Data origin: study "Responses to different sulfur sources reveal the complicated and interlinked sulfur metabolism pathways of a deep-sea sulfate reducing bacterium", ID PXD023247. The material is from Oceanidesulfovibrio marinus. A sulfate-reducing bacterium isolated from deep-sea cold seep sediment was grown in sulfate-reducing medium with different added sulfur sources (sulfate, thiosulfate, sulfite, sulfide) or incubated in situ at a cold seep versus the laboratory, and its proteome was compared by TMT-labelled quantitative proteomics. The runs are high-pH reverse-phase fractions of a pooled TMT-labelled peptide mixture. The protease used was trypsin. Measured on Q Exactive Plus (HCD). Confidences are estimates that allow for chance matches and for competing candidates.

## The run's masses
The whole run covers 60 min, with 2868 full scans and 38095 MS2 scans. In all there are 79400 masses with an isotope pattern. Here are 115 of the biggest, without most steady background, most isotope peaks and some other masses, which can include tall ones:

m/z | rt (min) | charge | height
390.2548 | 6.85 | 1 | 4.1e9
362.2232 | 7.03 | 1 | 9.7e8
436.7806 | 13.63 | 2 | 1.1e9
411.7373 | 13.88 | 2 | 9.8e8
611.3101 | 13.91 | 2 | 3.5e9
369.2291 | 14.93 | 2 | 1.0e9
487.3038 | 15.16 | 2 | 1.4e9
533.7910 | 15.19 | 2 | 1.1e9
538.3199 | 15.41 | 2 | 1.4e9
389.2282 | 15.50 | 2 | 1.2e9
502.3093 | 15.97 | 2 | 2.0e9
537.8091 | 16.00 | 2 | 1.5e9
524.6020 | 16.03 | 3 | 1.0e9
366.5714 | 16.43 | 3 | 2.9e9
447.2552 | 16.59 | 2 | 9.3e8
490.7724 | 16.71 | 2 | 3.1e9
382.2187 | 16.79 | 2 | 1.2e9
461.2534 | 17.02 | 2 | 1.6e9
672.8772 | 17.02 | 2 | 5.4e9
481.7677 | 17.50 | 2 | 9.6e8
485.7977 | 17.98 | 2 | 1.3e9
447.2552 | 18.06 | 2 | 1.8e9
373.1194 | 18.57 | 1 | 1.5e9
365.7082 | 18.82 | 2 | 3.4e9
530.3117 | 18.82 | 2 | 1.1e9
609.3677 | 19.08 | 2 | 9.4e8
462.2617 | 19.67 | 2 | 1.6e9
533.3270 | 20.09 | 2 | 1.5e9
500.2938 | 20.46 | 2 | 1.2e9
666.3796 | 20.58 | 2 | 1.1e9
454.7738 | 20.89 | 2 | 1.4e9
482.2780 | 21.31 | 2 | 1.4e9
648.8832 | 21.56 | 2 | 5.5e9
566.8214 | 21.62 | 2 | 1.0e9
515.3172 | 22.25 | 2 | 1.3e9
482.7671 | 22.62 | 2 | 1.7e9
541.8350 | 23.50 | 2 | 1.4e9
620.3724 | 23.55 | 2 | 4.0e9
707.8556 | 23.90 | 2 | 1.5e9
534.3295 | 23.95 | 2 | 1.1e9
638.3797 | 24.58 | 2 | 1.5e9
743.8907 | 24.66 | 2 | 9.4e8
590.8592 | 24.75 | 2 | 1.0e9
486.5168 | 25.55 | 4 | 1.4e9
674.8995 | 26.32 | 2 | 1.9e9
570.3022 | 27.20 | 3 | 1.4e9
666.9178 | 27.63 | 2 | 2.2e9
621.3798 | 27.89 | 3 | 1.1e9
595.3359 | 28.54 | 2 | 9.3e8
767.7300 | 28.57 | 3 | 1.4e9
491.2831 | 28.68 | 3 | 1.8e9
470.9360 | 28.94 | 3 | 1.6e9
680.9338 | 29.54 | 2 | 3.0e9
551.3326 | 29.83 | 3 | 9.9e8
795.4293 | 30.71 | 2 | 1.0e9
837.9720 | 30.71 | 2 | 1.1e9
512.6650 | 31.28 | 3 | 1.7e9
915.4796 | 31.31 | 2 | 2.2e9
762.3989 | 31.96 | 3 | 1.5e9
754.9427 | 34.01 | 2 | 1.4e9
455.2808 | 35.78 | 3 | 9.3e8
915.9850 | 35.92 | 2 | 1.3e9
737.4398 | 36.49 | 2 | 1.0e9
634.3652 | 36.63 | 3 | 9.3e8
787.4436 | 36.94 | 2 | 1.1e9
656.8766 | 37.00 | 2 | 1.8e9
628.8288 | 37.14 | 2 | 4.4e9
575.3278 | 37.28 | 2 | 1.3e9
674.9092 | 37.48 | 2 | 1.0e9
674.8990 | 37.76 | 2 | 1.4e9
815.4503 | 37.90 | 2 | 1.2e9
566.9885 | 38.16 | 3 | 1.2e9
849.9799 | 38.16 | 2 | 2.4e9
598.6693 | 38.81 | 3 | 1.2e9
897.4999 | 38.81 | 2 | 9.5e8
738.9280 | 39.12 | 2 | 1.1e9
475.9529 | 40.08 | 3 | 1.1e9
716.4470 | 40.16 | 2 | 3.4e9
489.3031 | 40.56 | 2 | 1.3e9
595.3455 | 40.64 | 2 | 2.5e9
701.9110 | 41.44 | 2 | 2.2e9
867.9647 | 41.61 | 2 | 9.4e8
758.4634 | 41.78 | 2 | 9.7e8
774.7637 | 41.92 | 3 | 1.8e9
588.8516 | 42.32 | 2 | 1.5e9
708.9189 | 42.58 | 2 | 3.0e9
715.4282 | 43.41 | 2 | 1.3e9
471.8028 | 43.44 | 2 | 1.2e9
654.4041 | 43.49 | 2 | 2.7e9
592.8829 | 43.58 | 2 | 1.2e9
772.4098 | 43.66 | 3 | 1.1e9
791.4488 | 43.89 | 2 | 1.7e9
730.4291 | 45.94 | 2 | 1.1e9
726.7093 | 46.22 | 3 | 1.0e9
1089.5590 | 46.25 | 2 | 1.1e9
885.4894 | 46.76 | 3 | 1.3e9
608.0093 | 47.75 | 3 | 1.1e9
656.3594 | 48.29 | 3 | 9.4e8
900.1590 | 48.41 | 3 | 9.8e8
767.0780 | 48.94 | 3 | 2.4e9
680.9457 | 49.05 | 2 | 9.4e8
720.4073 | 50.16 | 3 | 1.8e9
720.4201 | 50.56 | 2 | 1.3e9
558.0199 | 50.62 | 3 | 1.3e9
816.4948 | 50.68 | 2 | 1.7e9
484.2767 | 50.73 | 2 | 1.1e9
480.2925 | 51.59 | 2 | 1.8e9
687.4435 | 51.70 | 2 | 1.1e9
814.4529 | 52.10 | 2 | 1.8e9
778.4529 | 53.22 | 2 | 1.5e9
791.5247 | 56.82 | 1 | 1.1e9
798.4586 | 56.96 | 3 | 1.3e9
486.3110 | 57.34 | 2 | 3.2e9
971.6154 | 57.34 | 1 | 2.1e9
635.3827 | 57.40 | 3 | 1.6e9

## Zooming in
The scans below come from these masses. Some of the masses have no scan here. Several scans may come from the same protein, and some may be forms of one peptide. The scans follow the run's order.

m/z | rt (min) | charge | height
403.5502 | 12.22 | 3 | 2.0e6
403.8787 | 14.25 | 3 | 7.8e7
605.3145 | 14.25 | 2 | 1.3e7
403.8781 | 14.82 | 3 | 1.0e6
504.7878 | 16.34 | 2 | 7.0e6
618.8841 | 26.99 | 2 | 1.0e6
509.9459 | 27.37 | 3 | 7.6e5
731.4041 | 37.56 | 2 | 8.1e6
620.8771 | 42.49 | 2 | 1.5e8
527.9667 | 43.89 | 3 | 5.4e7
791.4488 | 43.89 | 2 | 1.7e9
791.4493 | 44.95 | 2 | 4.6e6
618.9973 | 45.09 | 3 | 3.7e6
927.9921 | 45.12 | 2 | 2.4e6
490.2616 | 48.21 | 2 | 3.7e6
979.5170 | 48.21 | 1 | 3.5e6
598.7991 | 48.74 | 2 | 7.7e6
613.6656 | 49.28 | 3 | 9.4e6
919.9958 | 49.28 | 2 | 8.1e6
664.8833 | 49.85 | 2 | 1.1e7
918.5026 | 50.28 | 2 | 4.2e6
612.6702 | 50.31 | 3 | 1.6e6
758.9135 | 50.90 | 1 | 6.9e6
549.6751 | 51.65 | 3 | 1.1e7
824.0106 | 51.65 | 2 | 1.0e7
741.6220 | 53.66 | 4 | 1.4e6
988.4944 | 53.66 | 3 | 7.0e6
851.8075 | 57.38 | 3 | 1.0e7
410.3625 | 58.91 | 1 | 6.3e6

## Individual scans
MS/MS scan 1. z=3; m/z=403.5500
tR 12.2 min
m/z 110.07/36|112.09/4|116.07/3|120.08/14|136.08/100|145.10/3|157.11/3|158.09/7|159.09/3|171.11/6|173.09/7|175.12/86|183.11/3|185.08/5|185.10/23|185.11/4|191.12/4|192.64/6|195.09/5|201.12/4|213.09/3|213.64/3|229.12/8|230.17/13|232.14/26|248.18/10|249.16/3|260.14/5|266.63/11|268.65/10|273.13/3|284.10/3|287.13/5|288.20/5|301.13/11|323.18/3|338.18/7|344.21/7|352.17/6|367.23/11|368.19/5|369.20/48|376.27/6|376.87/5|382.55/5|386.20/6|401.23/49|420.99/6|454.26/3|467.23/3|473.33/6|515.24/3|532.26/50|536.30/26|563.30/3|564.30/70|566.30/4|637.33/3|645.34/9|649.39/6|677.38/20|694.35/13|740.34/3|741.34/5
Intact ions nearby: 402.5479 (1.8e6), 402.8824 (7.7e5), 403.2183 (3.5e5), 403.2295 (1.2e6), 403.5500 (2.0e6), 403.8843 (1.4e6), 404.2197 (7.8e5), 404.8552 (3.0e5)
Rank 1: (+229.16)-NGYIYHGR
Probability correct: 0.99
Assignments: 110.07 is H immonium, 112.09 is R-NH3 immonium, 136.08 is Y immonium, 157.11 is y1-H2O, 158.09 is y1-NH3, 175.12 is y1, 185.10 is y3++, 195.09 is int(HG), 230.17 is whole tag, 232.14 is y2, 266.63 is y4++, 273.13 is int(YH-CO), 301.13 is int(YH), 323.18 is y5++, 344.21 is b1, 352.17 is y3-NH3, 369.20 is y3, 401.23 is b2, 515.24 is y4-NH3, 532.26 is y4, 536.30 is a3, 564.30 is b3, 645.34 is y5, 649.39 is a4, 677.38 is b4

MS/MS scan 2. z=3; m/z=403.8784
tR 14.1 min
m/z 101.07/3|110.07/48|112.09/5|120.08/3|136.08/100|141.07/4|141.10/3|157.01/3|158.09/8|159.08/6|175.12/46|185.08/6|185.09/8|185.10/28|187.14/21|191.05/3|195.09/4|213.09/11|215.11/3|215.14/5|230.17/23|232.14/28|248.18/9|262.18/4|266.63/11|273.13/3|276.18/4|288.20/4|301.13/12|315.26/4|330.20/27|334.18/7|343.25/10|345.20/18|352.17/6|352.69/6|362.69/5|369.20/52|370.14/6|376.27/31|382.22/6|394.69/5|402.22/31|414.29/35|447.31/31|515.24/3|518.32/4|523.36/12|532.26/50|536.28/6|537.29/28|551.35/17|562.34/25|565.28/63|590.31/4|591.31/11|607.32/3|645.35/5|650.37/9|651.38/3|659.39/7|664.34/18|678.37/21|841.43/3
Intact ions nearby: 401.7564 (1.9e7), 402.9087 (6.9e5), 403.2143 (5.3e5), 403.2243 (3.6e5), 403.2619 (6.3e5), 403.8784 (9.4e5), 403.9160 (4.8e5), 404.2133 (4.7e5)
Compared with scan 1, the neutral mass is about 0.99 Da heavier. The peaks in common include that scan's y1, y2, y3, y3++, y4, y4++ and y5. Moved by the same mass: scan 1's b1 to 345.20, b2 to 402.22, b3 to 565.28, b4 to 678.37.
Rank 1: (+229.16)-N(+0.98)GYIYHGR
Probability correct: 0.99
Assignments: 110.07 is H immonium, 112.09 is R-NH3 immonium, 136.08 is Y immonium, 158.09 is y1-NH3, 175.12 is y1, 185.10 is y3++, 195.09 is int(HG), 215.11 is y2-NH3, 230.17 is whole tag, 232.14 is y2, 266.63 is y4++, 273.13 is int(YH-CO), 301.13 is int(YH), 345.20 is b1, 352.17 is y3-NH3, 369.20 is y3, 402.22 is b2, 515.24 is y4-NH3, 532.26 is y4, 537.29 is a3, 565.28 is b3, 645.35 is y5, 650.37 is a4, 678.37 is b4, 841.43 is b5

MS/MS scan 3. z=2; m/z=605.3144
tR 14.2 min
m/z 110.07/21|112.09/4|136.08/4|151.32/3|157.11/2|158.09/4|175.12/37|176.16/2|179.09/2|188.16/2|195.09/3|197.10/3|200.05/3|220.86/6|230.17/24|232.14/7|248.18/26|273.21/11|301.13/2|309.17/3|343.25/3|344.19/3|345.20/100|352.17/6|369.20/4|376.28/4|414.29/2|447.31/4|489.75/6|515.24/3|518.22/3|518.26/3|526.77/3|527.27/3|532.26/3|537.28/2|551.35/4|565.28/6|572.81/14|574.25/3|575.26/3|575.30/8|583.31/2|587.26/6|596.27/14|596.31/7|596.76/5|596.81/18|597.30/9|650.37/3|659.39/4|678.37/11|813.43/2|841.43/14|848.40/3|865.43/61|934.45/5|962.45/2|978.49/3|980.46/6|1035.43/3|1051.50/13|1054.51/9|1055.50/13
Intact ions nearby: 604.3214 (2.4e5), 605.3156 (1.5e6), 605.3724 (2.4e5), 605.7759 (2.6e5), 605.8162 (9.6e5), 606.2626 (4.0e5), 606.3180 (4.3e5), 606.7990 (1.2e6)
Same neutral mass as scan 2, at another charge and at about the same time. Shared peaks include scan 2's b1, b3, b4, b5, y1, y2, y3 and y4.
Rank 1: (+229.16)-N(+0.98)GYIYHGR
Probability correct: 0.99
Assignments: 110.07 is H immonium, 112.09 is R-NH3 immonium, 136.08 is Y immonium, 157.11 is y1-H2O, 158.09 is y1-NH3, 175.12 is y1, 195.09 is int(HG), 230.17 is whole tag, 232.14 is y2, 301.13 is int(YH), 345.20 is b1, 352.17 is y3-NH3, 369.20 is y3, 489.75 is b6++, 515.24 is y4-NH3, 518.26 is b7++, 532.26 is y4, 537.28 is a3, 565.28 is b3, 596.31 is parent-H2O++, 650.37 is a4, 678.37 is b4, 813.43 is a5, 841.43 is b5, 848.40 is y7-NH3, 865.43 is y7, 978.49 is b6

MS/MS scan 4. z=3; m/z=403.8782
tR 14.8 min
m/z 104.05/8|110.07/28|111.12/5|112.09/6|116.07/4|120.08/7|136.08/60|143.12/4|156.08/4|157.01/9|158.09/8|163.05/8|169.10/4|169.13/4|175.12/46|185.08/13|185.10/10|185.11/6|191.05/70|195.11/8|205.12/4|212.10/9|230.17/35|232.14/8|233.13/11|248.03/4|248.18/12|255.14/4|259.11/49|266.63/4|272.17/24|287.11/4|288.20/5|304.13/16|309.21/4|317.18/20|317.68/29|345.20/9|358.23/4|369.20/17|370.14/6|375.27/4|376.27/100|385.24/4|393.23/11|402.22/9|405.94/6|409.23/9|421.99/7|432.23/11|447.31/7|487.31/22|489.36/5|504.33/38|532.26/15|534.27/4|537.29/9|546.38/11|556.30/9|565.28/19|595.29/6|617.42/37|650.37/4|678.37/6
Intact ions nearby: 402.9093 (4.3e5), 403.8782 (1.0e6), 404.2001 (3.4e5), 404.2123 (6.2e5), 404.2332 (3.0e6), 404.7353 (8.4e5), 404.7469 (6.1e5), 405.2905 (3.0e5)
The same precursor as scan 2. The peaks in common include scan 2's b3, b4, y1, y2, y3, y3++, y4 and y4++.
Rank 1: (+229.16)-N(+0.98)GYIYHGR
Probability correct: 0.99
Assignments: 110.07 is H immonium, 112.09 is R-NH3 immonium, 136.08 is Y immonium, 158.09 is y1-NH3, 175.12 is y1, 185.10 is y3++, 230.17 is whole tag, 232.14 is y2, 266.63 is y4++, 345.20 is b1, 369.20 is y3, 402.22 is b2, 532.26 is y4, 537.29 is a3, 565.28 is b3, 650.37 is a4, 678.37 is b4

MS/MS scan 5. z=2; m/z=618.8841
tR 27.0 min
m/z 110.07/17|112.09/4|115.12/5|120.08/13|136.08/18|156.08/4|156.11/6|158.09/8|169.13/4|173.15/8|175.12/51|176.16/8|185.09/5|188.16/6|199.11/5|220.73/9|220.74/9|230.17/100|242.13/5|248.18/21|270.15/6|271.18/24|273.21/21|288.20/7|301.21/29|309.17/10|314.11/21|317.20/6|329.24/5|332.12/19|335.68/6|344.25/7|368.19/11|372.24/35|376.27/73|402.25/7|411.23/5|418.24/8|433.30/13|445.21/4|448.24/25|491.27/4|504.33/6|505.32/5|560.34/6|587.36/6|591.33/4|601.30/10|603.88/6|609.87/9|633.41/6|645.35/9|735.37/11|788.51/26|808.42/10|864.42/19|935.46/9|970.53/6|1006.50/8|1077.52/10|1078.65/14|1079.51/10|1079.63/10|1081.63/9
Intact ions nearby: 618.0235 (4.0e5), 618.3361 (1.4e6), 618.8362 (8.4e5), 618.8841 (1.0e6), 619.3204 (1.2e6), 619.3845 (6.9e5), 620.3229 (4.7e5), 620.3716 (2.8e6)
Rank 1: (+229.16)-SSSLSLGK(+229.16)
Probability correct: 0.75
Could also be: none of these (prob. 0.25)
Assignments: 230.17 is whole tag, 317.20 is b1, 376.27 is y1, 433.30 is y2, 491.27 is b3, 609.87 is parent-H2O++, 633.41 is y4

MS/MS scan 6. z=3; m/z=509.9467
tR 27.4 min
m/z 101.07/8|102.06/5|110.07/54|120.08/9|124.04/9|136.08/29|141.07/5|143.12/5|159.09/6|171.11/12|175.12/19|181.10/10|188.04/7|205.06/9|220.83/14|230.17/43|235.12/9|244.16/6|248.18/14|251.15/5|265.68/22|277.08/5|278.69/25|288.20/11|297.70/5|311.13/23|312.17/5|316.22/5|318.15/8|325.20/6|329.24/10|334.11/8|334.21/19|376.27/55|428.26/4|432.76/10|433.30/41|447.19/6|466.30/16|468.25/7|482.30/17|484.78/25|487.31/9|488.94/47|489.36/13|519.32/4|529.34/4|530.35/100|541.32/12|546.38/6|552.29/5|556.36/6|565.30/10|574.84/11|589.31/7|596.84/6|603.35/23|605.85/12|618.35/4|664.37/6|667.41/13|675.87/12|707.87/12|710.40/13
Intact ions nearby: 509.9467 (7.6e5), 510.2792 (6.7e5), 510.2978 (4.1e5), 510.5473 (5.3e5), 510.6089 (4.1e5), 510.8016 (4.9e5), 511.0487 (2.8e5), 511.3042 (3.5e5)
Rank 1: IGM(+15.99)ELGMIHPGK(+229.16)
Probability correct: 0.99
Assignments: 102.06 is E immonium, 110.07 is H immonium, 143.12 is a2, 171.11 is b2, 205.06 is int(GM(+15.99)), 230.17 is whole tag, 235.12 is int(HP), 251.15 is int(IH), 265.68 is y3++, 277.08 is int(M(+15.99)E), 318.15 is b3, 334.11 is int(GM(+15.99)E), 334.21 is y4++, 376.27 is y1, 433.30 is y2, 447.19 is b4, 484.78 is y7++, 530.35 is y3, 541.32 is y8++, 596.84 is y9-H2O++, 605.85 is y9++, 667.41 is y4, 675.87 is y11-CH4SO++, 707.87 is y11++

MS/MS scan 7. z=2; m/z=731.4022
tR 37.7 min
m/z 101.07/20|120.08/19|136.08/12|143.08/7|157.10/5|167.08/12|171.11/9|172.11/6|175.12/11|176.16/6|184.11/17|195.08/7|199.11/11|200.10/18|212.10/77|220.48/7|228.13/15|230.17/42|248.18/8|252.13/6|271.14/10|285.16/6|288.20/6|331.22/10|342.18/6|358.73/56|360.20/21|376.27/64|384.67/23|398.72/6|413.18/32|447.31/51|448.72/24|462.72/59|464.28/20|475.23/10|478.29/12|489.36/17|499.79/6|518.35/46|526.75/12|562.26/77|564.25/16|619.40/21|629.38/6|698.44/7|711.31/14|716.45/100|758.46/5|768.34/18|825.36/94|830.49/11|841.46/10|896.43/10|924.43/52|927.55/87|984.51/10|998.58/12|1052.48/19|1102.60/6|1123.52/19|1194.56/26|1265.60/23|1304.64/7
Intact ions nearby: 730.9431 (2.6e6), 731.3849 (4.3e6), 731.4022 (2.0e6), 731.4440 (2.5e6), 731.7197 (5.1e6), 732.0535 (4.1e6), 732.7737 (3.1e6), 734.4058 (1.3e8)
Rank 1: (+229.16)-TFPIIADDQGR
Probability correct: 0.50
Could also be: none of these (prob. 0.50)
Assignments: 101.07 is Q immonium, 120.08 is F immonium, 175.12 is y1, 230.17 is whole tag, 331.22 is b1, 360.20 is y3, 475.23 is y4, 478.29 is b2, 984.51 is y9, 1102.60 is b8

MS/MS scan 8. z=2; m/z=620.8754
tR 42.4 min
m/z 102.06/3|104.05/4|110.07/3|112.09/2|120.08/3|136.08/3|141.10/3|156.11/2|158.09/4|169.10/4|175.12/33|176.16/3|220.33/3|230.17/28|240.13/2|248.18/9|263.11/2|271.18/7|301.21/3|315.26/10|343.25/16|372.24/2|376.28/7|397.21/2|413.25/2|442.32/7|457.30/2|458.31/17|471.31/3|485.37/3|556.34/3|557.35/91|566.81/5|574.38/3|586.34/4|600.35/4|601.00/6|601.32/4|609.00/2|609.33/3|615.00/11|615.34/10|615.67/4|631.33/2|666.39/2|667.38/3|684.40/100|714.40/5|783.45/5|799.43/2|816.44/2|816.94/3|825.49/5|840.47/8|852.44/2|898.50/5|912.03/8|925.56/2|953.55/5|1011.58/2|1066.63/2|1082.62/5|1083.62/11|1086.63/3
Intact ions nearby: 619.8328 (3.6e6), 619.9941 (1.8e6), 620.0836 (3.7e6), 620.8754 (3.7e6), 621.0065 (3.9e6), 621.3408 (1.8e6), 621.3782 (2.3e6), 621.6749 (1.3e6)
Rank 1: (+229.16)-IVDPEGILR
Probability correct: 0.99
Assignments: 102.06 is E immonium, 112.09 is R-NH3 immonium, 158.09 is y1-NH3, 175.12 is y1, 230.17 is whole tag, 271.18 is y2-NH3, 315.26 is a1, 343.25 is b1, 397.21 is int(PEGI), 442.32 is b2, 458.31 is y4, 557.35 is b3, 666.39 is y6-H2O, 667.38 is y6-NH3, 684.40 is y6, 783.45 is b5, 799.43 is y7, 840.47 is b6, 898.50 is y8, 925.56 is a7, 953.55 is b7, 1066.63 is b8

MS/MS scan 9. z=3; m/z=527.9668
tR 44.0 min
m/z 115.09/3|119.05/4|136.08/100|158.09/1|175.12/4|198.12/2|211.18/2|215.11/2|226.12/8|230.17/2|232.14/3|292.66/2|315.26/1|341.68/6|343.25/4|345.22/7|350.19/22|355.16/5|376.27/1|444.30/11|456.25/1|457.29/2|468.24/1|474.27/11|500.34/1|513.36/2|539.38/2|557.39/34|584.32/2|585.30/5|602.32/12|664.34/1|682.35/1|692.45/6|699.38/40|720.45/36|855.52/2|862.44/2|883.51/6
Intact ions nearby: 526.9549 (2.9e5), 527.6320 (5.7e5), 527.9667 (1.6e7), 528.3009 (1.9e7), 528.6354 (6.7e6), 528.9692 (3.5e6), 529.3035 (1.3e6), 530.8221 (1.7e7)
Rank 1: (+229.16)-LTLYYPQEIGR
Probability correct: 0.99
Assignments: 136.08 is Y immonium, 158.09 is y1-NH3, 175.12 is y1, 198.12 is int(PQ-CO), 215.11 is y2-NH3, 226.12 is int(PQ), 230.17 is whole tag, 232.14 is y2, 292.66 is y5-H2O++, 315.26 is a1, 341.68 is y6-NH3++, 343.25 is b1, 345.22 is y3, 350.19 is y6++, 355.16 is int(PQE), 444.30 is b2, 456.25 is y4-H2O, 468.24 is int(PQEI), 474.27 is y4, 539.38 is b3-H2O, 557.39 is b3, 584.32 is y5-H2O, 585.30 is y5-NH3, 602.32 is y5, 682.35 is y6-NH3, 692.45 is a4, 699.38 is y6, 720.45 is b4, 855.52 is a5, 862.44 is y7, 883.51 is b5

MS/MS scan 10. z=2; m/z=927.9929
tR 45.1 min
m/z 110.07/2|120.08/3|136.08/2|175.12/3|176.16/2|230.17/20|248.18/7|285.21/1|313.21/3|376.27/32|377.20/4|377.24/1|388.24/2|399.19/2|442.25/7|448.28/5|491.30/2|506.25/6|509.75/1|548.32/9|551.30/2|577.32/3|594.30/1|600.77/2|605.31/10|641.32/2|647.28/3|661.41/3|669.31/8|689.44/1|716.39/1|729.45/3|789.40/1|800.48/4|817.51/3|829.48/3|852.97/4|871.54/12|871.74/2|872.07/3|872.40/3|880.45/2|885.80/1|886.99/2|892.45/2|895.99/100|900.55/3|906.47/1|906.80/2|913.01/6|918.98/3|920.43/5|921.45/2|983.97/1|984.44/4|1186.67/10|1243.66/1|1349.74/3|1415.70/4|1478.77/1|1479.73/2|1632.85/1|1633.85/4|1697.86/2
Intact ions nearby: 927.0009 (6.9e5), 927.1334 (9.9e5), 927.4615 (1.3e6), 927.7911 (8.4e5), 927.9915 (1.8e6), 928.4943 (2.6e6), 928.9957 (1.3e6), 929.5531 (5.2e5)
Rank 1: (+229.16)-M(+15.99)EYPSMPLLGDK(+229.16)
Probability correct: 0.99
Assignments: 136.08 is Y immonium, 230.17 is whole tag, 376.27 is y1, 377.20 is b1, 442.25 is b2-CH4SO, 491.30 is y2, 506.25 is b2, 548.32 is y3, 605.31 is b3-CH4SO, 641.32 is a3, 661.41 is y4, 669.31 is b3, 789.40 is b5-CH4SO, 871.54 is y6, 895.99 is parent-CH4SO++, 918.98 is parent-H2O++, 920.43 is b6-CH4SO, 984.44 is b6, 1186.67 is y9, 1243.66 is b9-CH4SO, 1349.74 is y10, 1415.70 is b11-CH4SO, 1478.77 is y11

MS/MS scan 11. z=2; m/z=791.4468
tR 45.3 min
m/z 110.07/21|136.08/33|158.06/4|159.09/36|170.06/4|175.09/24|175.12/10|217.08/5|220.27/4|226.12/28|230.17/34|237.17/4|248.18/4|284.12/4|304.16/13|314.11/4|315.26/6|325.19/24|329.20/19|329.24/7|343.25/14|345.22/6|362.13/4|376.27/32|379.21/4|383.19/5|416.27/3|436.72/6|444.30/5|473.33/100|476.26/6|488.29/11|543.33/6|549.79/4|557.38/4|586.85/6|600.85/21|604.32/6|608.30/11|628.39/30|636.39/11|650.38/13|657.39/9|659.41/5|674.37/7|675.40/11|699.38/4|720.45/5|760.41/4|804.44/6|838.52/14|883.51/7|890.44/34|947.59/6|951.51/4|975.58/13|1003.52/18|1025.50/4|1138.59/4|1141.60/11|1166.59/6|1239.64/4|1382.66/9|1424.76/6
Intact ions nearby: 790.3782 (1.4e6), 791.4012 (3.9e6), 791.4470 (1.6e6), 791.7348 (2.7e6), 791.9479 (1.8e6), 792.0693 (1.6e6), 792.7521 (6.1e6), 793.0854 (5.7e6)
The same neutral mass as scan 9, in a different charge state. Recurring here: scan 9's b1, b2, b3, b4, b5, y1, y3 and y6.
Rank 1: (+229.16)-LTLYYPQEIGR
Probability correct: 0.90
Assignments: 136.08 is Y immonium, 175.12 is y1, 230.17 is whole tag, 315.26 is a1, 343.25 is b1, 345.22 is y3, 444.30 is b2, 557.38 is b3, 699.38 is y6, 720.45 is b4, 883.51 is b5, 1025.50 is y8, 1138.59 is y9, 1239.64 is y10

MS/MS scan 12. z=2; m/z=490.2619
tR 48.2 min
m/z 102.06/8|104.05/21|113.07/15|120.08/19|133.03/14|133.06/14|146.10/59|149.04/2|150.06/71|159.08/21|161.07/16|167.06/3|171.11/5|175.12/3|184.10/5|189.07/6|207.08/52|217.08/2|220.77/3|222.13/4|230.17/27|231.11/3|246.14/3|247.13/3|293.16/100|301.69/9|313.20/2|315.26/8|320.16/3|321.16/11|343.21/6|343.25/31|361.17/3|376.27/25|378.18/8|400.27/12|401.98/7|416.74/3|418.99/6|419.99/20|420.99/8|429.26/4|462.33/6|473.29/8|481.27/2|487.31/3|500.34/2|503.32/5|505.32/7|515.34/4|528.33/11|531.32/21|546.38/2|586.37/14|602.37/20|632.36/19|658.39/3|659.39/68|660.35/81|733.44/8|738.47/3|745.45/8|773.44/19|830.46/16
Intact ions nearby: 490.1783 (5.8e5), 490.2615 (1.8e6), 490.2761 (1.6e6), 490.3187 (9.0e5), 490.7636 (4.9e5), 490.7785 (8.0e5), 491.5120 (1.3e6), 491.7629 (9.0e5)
Rank 1: (+229.16)-IGMELGM
Probability correct: 0.98
Assignments: 102.06 is E immonium, 104.05 is M immonium, 150.06 is y1, 189.07 is y2-H2O, 207.08 is y2, 230.17 is whole tag, 315.26 is a1, 320.16 is y3, 343.25 is b1, 400.27 is b2, 503.32 is a3, 531.32 is b3, 632.36 is a4, 660.35 is b4, 745.45 is a5, 773.44 is b5, 830.46 is b6

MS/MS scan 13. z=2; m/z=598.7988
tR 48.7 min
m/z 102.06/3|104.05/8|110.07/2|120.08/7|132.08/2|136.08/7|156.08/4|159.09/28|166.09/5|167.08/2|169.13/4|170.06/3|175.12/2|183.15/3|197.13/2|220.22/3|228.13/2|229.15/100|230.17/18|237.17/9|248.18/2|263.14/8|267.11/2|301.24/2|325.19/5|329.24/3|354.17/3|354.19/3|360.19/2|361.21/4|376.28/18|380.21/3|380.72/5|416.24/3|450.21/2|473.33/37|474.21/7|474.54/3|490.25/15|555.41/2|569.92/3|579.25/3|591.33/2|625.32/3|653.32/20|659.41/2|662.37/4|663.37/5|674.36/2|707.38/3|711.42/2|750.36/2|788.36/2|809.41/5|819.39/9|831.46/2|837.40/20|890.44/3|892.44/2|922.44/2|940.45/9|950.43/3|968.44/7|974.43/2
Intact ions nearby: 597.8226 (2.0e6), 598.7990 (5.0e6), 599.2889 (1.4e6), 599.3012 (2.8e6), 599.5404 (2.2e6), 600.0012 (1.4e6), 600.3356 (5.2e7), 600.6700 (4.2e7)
Rank 1: (+229.16)-MEYPSMPL
Probability correct: 0.98
Assignments: 102.06 is E immonium, 104.05 is M immonium, 136.08 is Y immonium, 229.15 is y2, 230.17 is whole tag, 360.19 is y3, 361.21 is b1, 490.25 is b2, 625.32 is a3, 653.32 is b3, 750.36 is b4, 809.41 is a5, 819.39 is b5-H2O, 837.40 is b5, 940.45 is a6, 950.43 is b6-H2O, 968.44 is b6

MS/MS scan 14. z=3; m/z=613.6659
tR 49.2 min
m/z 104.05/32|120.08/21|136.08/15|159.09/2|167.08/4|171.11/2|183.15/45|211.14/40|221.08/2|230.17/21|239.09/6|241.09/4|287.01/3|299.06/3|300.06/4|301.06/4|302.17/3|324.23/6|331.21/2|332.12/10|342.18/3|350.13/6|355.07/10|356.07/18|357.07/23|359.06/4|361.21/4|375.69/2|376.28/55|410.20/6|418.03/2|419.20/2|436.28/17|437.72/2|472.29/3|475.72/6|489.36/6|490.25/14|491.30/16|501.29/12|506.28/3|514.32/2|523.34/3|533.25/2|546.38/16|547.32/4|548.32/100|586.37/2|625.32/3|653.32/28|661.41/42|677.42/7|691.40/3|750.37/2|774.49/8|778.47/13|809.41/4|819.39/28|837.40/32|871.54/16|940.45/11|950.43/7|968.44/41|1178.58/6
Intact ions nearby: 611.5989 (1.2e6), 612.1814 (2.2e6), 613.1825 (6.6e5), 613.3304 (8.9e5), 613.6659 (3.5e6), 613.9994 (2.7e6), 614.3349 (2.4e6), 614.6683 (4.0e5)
Compared with scan 10, the neutral mass is about 16.00 Da lighter. The peaks in common include that scan's y1, y2, y3, y4 and y6. Moved by the same mass: scan 10's b1 to 361.21, b2 to 490.25, b3 to 653.32, b6 to 968.44.
Rank 1: (+229.16)-MEYPSMPLLGDK(+229.16)
Probability correct: 0.99
Assignments: 104.05 is M immonium, 136.08 is Y immonium, 171.11 is int(LG), 183.15 is int(PL-CO), 211.14 is int(PL), 230.17 is whole tag, 324.23 is int(PLL), 331.21 is y4++, 342.18 is int(MPL), 361.21 is b1, 376.28 is y1, 436.28 is y6++, 490.25 is b2, 491.30 is y2, 548.32 is y3, 625.32 is a3, 653.32 is b3, 661.41 is y4, 750.37 is b4, 774.49 is y5, 809.41 is a5, 819.39 is b5-H2O, 837.40 is b5, 871.54 is y6, 940.45 is a6, 950.43 is b6-H2O, 968.44 is b6, 1178.58 is b8

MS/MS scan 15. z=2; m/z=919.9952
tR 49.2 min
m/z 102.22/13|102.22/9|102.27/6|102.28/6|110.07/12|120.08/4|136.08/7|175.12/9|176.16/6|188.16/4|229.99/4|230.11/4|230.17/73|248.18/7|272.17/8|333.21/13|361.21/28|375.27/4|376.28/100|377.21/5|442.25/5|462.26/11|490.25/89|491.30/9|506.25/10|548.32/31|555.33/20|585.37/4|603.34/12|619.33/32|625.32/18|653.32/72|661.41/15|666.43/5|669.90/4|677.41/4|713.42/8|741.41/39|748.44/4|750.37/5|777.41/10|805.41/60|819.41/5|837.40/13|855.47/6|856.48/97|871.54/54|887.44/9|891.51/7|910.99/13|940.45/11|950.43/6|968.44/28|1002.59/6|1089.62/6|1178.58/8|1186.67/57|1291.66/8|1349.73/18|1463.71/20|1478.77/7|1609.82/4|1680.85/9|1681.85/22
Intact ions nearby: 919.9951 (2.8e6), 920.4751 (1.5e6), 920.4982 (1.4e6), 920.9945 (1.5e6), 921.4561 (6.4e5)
The same neutral mass as scan 14, at another charge and at about the same time. The peaks in common include scan 14's b5, b6, b8, y1, y2, y3, y4 and y6.
Rank 1: (+229.16)-MEYPSMPLLGDK(+229.16)
Probability correct: 0.99
Assignments: 136.08 is Y immonium, 230.17 is whole tag, 333.21 is a1, 361.21 is b1, 376.28 is y1, 462.26 is a2, 490.25 is b2, 491.30 is y2, 548.32 is y3, 625.32 is a3, 653.32 is b3, 661.41 is y4, 750.37 is b4, 837.40 is b5, 871.54 is y6, 910.99 is parent-H2O++, 940.45 is a6, 950.43 is b6-H2O, 968.44 is b6, 1002.59 is y7, 1089.62 is y8, 1178.58 is b8, 1186.67 is y9, 1291.66 is b9, 1349.73 is y10, 1463.71 is b11, 1478.77 is y11

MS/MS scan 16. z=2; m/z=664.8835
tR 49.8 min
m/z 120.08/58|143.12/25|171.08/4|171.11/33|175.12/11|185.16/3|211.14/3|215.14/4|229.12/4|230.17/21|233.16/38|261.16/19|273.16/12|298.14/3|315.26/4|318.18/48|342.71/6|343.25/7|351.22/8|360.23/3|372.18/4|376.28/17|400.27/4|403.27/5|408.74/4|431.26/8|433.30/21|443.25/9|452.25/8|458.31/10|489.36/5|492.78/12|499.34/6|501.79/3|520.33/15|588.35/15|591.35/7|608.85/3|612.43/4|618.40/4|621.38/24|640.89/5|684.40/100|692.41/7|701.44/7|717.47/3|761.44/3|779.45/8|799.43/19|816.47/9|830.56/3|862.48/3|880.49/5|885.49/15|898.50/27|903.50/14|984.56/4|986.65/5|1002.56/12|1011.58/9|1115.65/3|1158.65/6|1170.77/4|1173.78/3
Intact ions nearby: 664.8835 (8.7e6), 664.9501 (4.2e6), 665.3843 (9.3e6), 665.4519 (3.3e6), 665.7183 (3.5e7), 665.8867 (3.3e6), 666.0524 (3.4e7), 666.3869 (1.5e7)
Against scan 8, this peptide measures about 88.02 Da heavier. Recurring here: scan 8's y1, y4, y6, y7 and y8. Shifted by that mass: scan 8's b1 to 431.26 (b4 here).
Rank 1: AVFIVDPEGILR
Probability correct: 0.99
Assignments: 120.08 is F immonium, 143.12 is a2, 171.11 is b2, 175.12 is y1, 233.16 is int(FI-CO), 261.16 is int(FI), 318.18 is b3, 342.71 is y6++, 360.23 is int(VFI), 403.27 is a4, 431.26 is b4, 458.31 is y4, 684.40 is y6, 799.43 is y7, 880.49 is y8-H2O, 898.50 is y8, 1011.58 is y9, 1158.65 is y10

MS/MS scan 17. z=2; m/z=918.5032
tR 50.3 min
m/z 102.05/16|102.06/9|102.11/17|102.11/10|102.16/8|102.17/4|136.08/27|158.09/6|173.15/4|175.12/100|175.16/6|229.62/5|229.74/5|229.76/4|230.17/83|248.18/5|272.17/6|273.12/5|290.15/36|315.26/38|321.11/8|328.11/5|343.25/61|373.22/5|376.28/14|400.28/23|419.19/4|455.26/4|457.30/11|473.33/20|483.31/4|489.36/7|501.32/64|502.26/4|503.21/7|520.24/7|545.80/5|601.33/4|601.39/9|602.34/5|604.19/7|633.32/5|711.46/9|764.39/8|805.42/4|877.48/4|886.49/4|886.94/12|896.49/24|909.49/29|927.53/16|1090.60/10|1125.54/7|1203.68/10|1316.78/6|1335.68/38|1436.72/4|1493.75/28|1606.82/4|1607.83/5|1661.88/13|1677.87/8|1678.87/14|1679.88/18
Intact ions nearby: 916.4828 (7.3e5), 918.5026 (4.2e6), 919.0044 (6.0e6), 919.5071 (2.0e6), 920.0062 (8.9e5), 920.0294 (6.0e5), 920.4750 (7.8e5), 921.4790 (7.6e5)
Rank 1: (+229.16)-IGTPLSEYLLTEDR
Probability correct: 0.99
Assignments: 136.08 is Y immonium, 158.09 is y1-NH3, 175.12 is y1, 230.17 is whole tag, 273.12 is y2-NH3, 290.15 is y2, 315.26 is a1, 343.25 is b1, 400.28 is b2, 419.19 is y3, 473.33 is a3, 483.31 is b3-H2O, 501.32 is b3, 503.21 is y4-NH3, 520.24 is y4, 633.32 is y5, 711.46 is b5, 909.49 is parent-H2O++, 927.53 is b7, 1090.60 is b8, 1125.54 is y9, 1203.68 is b9, 1316.78 is b10, 1335.68 is y11, 1436.72 is y12, 1493.75 is y13, 1661.88 is b13

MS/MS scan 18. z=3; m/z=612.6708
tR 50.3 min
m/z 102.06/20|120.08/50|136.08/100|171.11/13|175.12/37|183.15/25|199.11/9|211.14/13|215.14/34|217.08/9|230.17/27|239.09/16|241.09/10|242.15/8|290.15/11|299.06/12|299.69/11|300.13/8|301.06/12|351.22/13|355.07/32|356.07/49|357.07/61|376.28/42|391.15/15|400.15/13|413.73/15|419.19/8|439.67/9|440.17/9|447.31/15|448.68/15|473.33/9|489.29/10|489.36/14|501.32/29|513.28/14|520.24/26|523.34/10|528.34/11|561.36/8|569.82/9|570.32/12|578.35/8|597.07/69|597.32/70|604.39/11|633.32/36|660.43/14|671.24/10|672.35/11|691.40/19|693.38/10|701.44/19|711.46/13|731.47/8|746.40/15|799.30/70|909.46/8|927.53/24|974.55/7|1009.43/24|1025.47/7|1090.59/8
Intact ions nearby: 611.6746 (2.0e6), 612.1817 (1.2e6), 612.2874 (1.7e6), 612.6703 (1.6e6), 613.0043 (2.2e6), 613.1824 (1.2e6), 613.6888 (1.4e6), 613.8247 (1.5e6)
The same neutral mass as scan 17, at another charge and at about the same time. The peaks in common include scan 17's b5, b7, b8, y1, y2, y3, y4 and y5.
Rank 1: (+229.16)-IGTPLSEYLLTEDR
Probability correct: 0.99
Assignments: 102.06 is E immonium, 136.08 is Y immonium, 175.12 is y1, 230.17 is whole tag, 290.15 is y2, 419.19 is y3, 473.33 is a3, 501.32 is b3, 520.24 is y4, 633.32 is y5, 711.46 is b5, 746.40 is y6, 909.46 is y7, 927.53 is b7, 1090.59 is b8

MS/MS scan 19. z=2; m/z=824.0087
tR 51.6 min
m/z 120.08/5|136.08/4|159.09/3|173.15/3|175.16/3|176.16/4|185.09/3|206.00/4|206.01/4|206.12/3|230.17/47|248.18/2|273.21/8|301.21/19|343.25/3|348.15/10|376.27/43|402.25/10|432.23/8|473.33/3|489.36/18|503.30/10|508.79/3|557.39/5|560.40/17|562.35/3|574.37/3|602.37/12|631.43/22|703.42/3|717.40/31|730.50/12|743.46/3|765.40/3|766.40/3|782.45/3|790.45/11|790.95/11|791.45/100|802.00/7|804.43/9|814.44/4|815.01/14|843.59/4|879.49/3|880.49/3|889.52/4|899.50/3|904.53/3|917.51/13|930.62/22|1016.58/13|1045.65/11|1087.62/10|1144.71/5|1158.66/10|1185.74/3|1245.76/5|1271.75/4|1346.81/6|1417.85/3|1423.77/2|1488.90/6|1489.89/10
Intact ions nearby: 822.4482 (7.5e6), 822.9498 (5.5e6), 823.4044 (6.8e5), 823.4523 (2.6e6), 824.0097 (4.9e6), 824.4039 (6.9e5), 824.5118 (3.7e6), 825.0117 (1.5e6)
Rank 1: (+229.16)-ATTVDSLVAALK(+229.16)
Probability correct: 0.99
Assignments: 230.17 is whole tag, 273.21 is a1, 301.21 is b1, 376.27 is y1, 402.25 is b2, 489.36 is y2, 503.30 is b3, 560.40 is y3, 574.37 is a4, 602.37 is b4, 631.43 is y4, 717.40 is b5, 730.50 is y5, 804.43 is b6, 815.01 is parent-H2O++, 843.59 is y6, 889.52 is a7, 899.50 is b7-H2O, 917.51 is b7, 930.62 is y7, 1016.58 is b8, 1045.65 is y8, 1087.62 is b9, 1144.71 is y9, 1158.66 is b10, 1245.76 is y10, 1271.75 is b11, 1346.81 is y11

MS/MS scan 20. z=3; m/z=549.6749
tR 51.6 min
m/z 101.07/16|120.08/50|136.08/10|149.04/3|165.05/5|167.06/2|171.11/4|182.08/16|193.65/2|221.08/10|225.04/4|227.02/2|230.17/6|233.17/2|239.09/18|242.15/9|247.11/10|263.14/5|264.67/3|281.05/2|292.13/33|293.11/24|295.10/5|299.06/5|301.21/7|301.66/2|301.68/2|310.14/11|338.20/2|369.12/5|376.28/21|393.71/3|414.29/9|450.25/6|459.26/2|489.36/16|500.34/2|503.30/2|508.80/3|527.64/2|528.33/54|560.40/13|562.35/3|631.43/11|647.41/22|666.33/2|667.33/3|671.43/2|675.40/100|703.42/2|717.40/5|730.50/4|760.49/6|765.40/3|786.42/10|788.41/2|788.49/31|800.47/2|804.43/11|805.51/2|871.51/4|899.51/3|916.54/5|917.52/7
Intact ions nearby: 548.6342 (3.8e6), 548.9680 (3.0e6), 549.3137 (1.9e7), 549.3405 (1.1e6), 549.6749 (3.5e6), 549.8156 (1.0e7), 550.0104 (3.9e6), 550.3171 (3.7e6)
The same neutral mass as scan 19, at another charge and at about the same time. The peaks in common include scan 19's b5, b6, b7, y1, y2, y3, y4 and y5.
Rank 1: (+229.16)-ATTVDSLVAALK(+229.16)
Probability correct: 0.99
Assignments: 230.17 is whole tag, 301.21 is b1, 376.28 is y1, 489.36 is y2, 503.30 is b3, 560.40 is y3, 631.43 is y4, 717.40 is b5, 730.50 is y5, 786.42 is b6-H2O, 804.43 is b6, 899.51 is b7-H2O, 917.52 is b7

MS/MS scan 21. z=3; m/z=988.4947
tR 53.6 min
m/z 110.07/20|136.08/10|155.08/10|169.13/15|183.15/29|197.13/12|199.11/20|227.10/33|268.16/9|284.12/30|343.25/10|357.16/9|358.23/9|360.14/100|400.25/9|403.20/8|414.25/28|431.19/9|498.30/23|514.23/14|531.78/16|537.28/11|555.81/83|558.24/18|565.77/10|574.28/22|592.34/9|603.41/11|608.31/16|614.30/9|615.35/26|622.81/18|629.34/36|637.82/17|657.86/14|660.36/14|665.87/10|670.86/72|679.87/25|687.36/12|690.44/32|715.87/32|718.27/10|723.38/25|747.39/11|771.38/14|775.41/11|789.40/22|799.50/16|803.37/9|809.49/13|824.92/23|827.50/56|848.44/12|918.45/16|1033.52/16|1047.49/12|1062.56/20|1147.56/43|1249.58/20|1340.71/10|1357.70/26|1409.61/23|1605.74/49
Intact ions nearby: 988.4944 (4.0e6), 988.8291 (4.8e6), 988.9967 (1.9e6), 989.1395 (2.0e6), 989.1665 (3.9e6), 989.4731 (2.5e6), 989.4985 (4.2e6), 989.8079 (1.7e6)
Rank 1: (+229.16)-ILFSHPADFTPVC(+57.02)TTEFYAFQSR
Probability correct: 0.99
Assignments: 110.07 is H immonium, 136.08 is Y immonium, 169.13 is int(PV-CO), 197.13 is int(PV), 199.11 is int(TP), 284.12 is int(PAD), 343.25 is b1, 357.16 is int(PVC(+57.02)), 414.25 is b5++, 431.19 is int(PADF), 498.30 is b7++, 537.28 is y4, 555.81 is b8++, 565.77 is y9-H2O++, 603.41 is b3, 608.31 is y5, 629.34 is b9++, 670.86 is b10-H2O++, 679.87 is b10++, 690.44 is b4, 771.38 is y6, 799.50 is a5, 803.37 is y13++, 809.49 is b5-H2O, 827.50 is b5, 918.45 is y7, 1047.49 is y8, 1249.58 is y10, 1340.71 is b10-H2O, 1409.61 is y11, 1605.74 is y13

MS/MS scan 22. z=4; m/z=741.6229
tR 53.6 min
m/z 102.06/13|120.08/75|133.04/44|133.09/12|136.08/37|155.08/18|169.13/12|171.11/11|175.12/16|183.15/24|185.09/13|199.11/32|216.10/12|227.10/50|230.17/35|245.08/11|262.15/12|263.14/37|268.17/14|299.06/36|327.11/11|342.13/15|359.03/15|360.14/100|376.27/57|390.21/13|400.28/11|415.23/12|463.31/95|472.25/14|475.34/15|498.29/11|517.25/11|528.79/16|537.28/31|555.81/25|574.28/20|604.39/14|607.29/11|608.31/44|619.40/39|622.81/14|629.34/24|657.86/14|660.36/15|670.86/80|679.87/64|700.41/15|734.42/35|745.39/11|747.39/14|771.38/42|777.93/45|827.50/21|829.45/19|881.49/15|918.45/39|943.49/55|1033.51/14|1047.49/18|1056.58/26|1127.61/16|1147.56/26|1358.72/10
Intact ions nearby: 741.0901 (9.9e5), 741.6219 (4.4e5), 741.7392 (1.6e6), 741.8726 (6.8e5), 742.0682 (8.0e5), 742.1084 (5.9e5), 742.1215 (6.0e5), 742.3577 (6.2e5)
The same neutral mass as scan 21, in a different charge state and at about the same time. The peaks in common include scan 21's b8++, b9++, b10++, y4, y5, y6, y7 and y8.
Rank 1: (+229.16)-ILFSHPADFTPVC(+57.02)TTEFYAFQSR
Probability correct: 0.99
Assignments: 102.06 is E immonium, 120.08 is F immonium, 133.04 is C(cam) immonium, 136.08 is Y immonium, 175.12 is y1, 230.17 is whole tag, 262.15 is y2, 390.21 is y3, 498.29 is b7++, 537.28 is y4, 555.81 is b8++, 608.31 is y5, 629.34 is b9++, 670.86 is b10-H2O++, 679.87 is b10++, 771.38 is y6, 777.93 is b12++, 827.50 is b5, 918.45 is y7, 1047.49 is y8, 1358.72 is b10

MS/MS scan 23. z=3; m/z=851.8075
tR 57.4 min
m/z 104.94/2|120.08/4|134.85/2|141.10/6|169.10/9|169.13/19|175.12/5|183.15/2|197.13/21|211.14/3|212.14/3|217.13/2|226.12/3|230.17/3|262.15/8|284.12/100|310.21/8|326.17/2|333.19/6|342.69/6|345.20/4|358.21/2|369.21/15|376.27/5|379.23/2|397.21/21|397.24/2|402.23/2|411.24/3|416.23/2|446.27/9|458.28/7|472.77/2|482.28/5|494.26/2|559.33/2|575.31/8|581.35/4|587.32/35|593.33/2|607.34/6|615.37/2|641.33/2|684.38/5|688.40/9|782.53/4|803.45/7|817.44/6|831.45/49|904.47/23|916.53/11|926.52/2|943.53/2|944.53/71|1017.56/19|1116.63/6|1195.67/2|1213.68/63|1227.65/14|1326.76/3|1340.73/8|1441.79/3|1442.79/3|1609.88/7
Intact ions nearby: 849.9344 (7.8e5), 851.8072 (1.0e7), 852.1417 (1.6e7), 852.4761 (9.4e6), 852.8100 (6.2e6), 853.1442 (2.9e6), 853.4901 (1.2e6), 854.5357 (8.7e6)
Rank 1: (+229.16)-DIEPFLPADLPVISELELASR
Probability correct: 0.99
Assignments: 120.08 is F immonium, 141.10 is int(PA-CO), 169.10 is int(PA), 169.13 is int(PV-CO), 175.12 is y1, 183.15 is int(LP-CO), 197.13 is int(PV), 211.14 is int(LP), 230.17 is whole tag, 262.15 is y2, 284.12 is int(PAD), 310.21 is int(LPV), 326.17 is int(DLP), 333.19 is y3, 345.20 is b1, 358.21 is int(PFL), 397.21 is int(LPAD), 397.24 is int(PVIS), 446.27 is y4, 458.28 is b2, 494.26 is int(PADLP), 559.33 is a3, 575.31 is y5, 587.32 is b3, 593.33 is int(PADLPV), 607.34 is y11++, 641.33 is int(PFLPAD), 684.38 is b4, 688.40 is y6, 803.45 is a5, 817.44 is y7, 831.45 is b5, 904.47 is y8, 916.53 is a6, 926.52 is b6-H2O, 944.53 is b6, 1017.56 is y9, 1116.63 is y10, 1195.67 is y11-H2O, 1213.68 is y11, 1227.65 is b9, 1326.76 is y12, 1340.73 is b10, 1441.79 is y13, 1442.79 is y13 M+1, 1609.88 is y15

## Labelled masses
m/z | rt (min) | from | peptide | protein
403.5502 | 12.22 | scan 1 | (+229.16)-NGYIYHGR | rplR
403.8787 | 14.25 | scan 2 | (+229.16)-N(+0.98)GYIYHGR | rplR
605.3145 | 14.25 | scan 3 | (+229.16)-N(+0.98)GYIYHGR | rplR
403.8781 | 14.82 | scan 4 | (+229.16)-N(+0.98)GYIYHGR | rplR
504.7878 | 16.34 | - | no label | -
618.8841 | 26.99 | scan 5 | (+229.16)-SSSLSLGK(+229.16) (uncertain) | rplR, if the peptide is right
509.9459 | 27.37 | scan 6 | IGM(+15.99)ELGMIHPGK(+229.16) | Peroxiredoxin (A0A6P1ZPG7)
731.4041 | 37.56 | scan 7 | (+229.16)-TFPIIADDQGR (uncertain) | Peroxiredoxin (A0A6P1ZPG7), if the peptide is right
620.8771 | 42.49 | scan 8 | (+229.16)-IVDPEGILR | Peroxiredoxin (A0A6P1ZPG7)
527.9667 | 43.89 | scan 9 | (+229.16)-LTLYYPQEIGR | Peroxiredoxin (A0A6P1ZPG7)
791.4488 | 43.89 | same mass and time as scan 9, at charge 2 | (+229.16)-LTLYYPQEIGR | Peroxiredoxin (A0A6P1ZPG7)
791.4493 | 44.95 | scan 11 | (+229.16)-LTLYYPQEIGR | Peroxiredoxin (A0A6P1ZPG7)
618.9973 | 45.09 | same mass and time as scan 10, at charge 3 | (+229.16)-M(+15.99)EYPSMPLLGDK(+229.16) | Peroxiredoxin (A0A6P1ZPG7)
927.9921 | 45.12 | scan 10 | (+229.16)-M(+15.99)EYPSMPLLGDK(+229.16) | Peroxiredoxin (A0A6P1ZPG7)
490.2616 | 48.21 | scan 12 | (+229.16)-IGMELGM | Peroxiredoxin (A0A6P1ZPG7)
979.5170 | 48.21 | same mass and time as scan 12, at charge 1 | (+229.16)-IGMELGM | Peroxiredoxin (A0A6P1ZPG7)
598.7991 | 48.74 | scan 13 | (+229.16)-MEYPSMPL | Peroxiredoxin (A0A6P1ZPG7)
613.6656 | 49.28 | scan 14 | (+229.16)-MEYPSMPLLGDK(+229.16) | Peroxiredoxin (A0A6P1ZPG7)
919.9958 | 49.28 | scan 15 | (+229.16)-MEYPSMPLLGDK(+229.16) | Peroxiredoxin (A0A6P1ZPG7)
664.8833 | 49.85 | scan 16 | AVFIVDPEGILR | Peroxiredoxin (A0A6P1ZPG7)
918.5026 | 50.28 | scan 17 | (+229.16)-IGTPLSEYLLTEDR | murD
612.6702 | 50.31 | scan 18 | (+229.16)-IGTPLSEYLLTEDR | murD
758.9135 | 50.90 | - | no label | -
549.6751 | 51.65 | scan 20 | (+229.16)-ATTVDSLVAALK(+229.16) | murD
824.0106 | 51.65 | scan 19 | (+229.16)-ATTVDSLVAALK(+229.16) | murD
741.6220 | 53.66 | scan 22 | (+229.16)-ILFSHPADFTPVC(+57.02)TTEFYAFQSR | Peroxiredoxin (A0A6P1ZPG7)
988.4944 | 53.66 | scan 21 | (+229.16)-ILFSHPADFTPVC(+57.02)TTEFYAFQSR | Peroxiredoxin (A0A6P1ZPG7)
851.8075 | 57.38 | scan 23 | (+229.16)-DIEPFLPADLPVISELELASR | murD
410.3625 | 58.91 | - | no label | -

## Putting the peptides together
- Scans 6, 8, 9, 10, 11, 12, 13, 14, 15, 16, 21 and 22: 8 peptides of Peroxiredoxin (DQK91_00535, A0A6P1ZPG7). These scans cover residues 1-12, 37-59, 108-119 and 126-148 of its 216 residues. Scan 7 may belong here too.
- Scans 17, 18, 19, 20 and 23: 3 peptides of UDP-N-acetylmuramoylalanine--D-glutamate ligase (murD, A0A6P1ZN46). These scans cover residues 90-110, 149-162 and 313-324 of its 429 residues.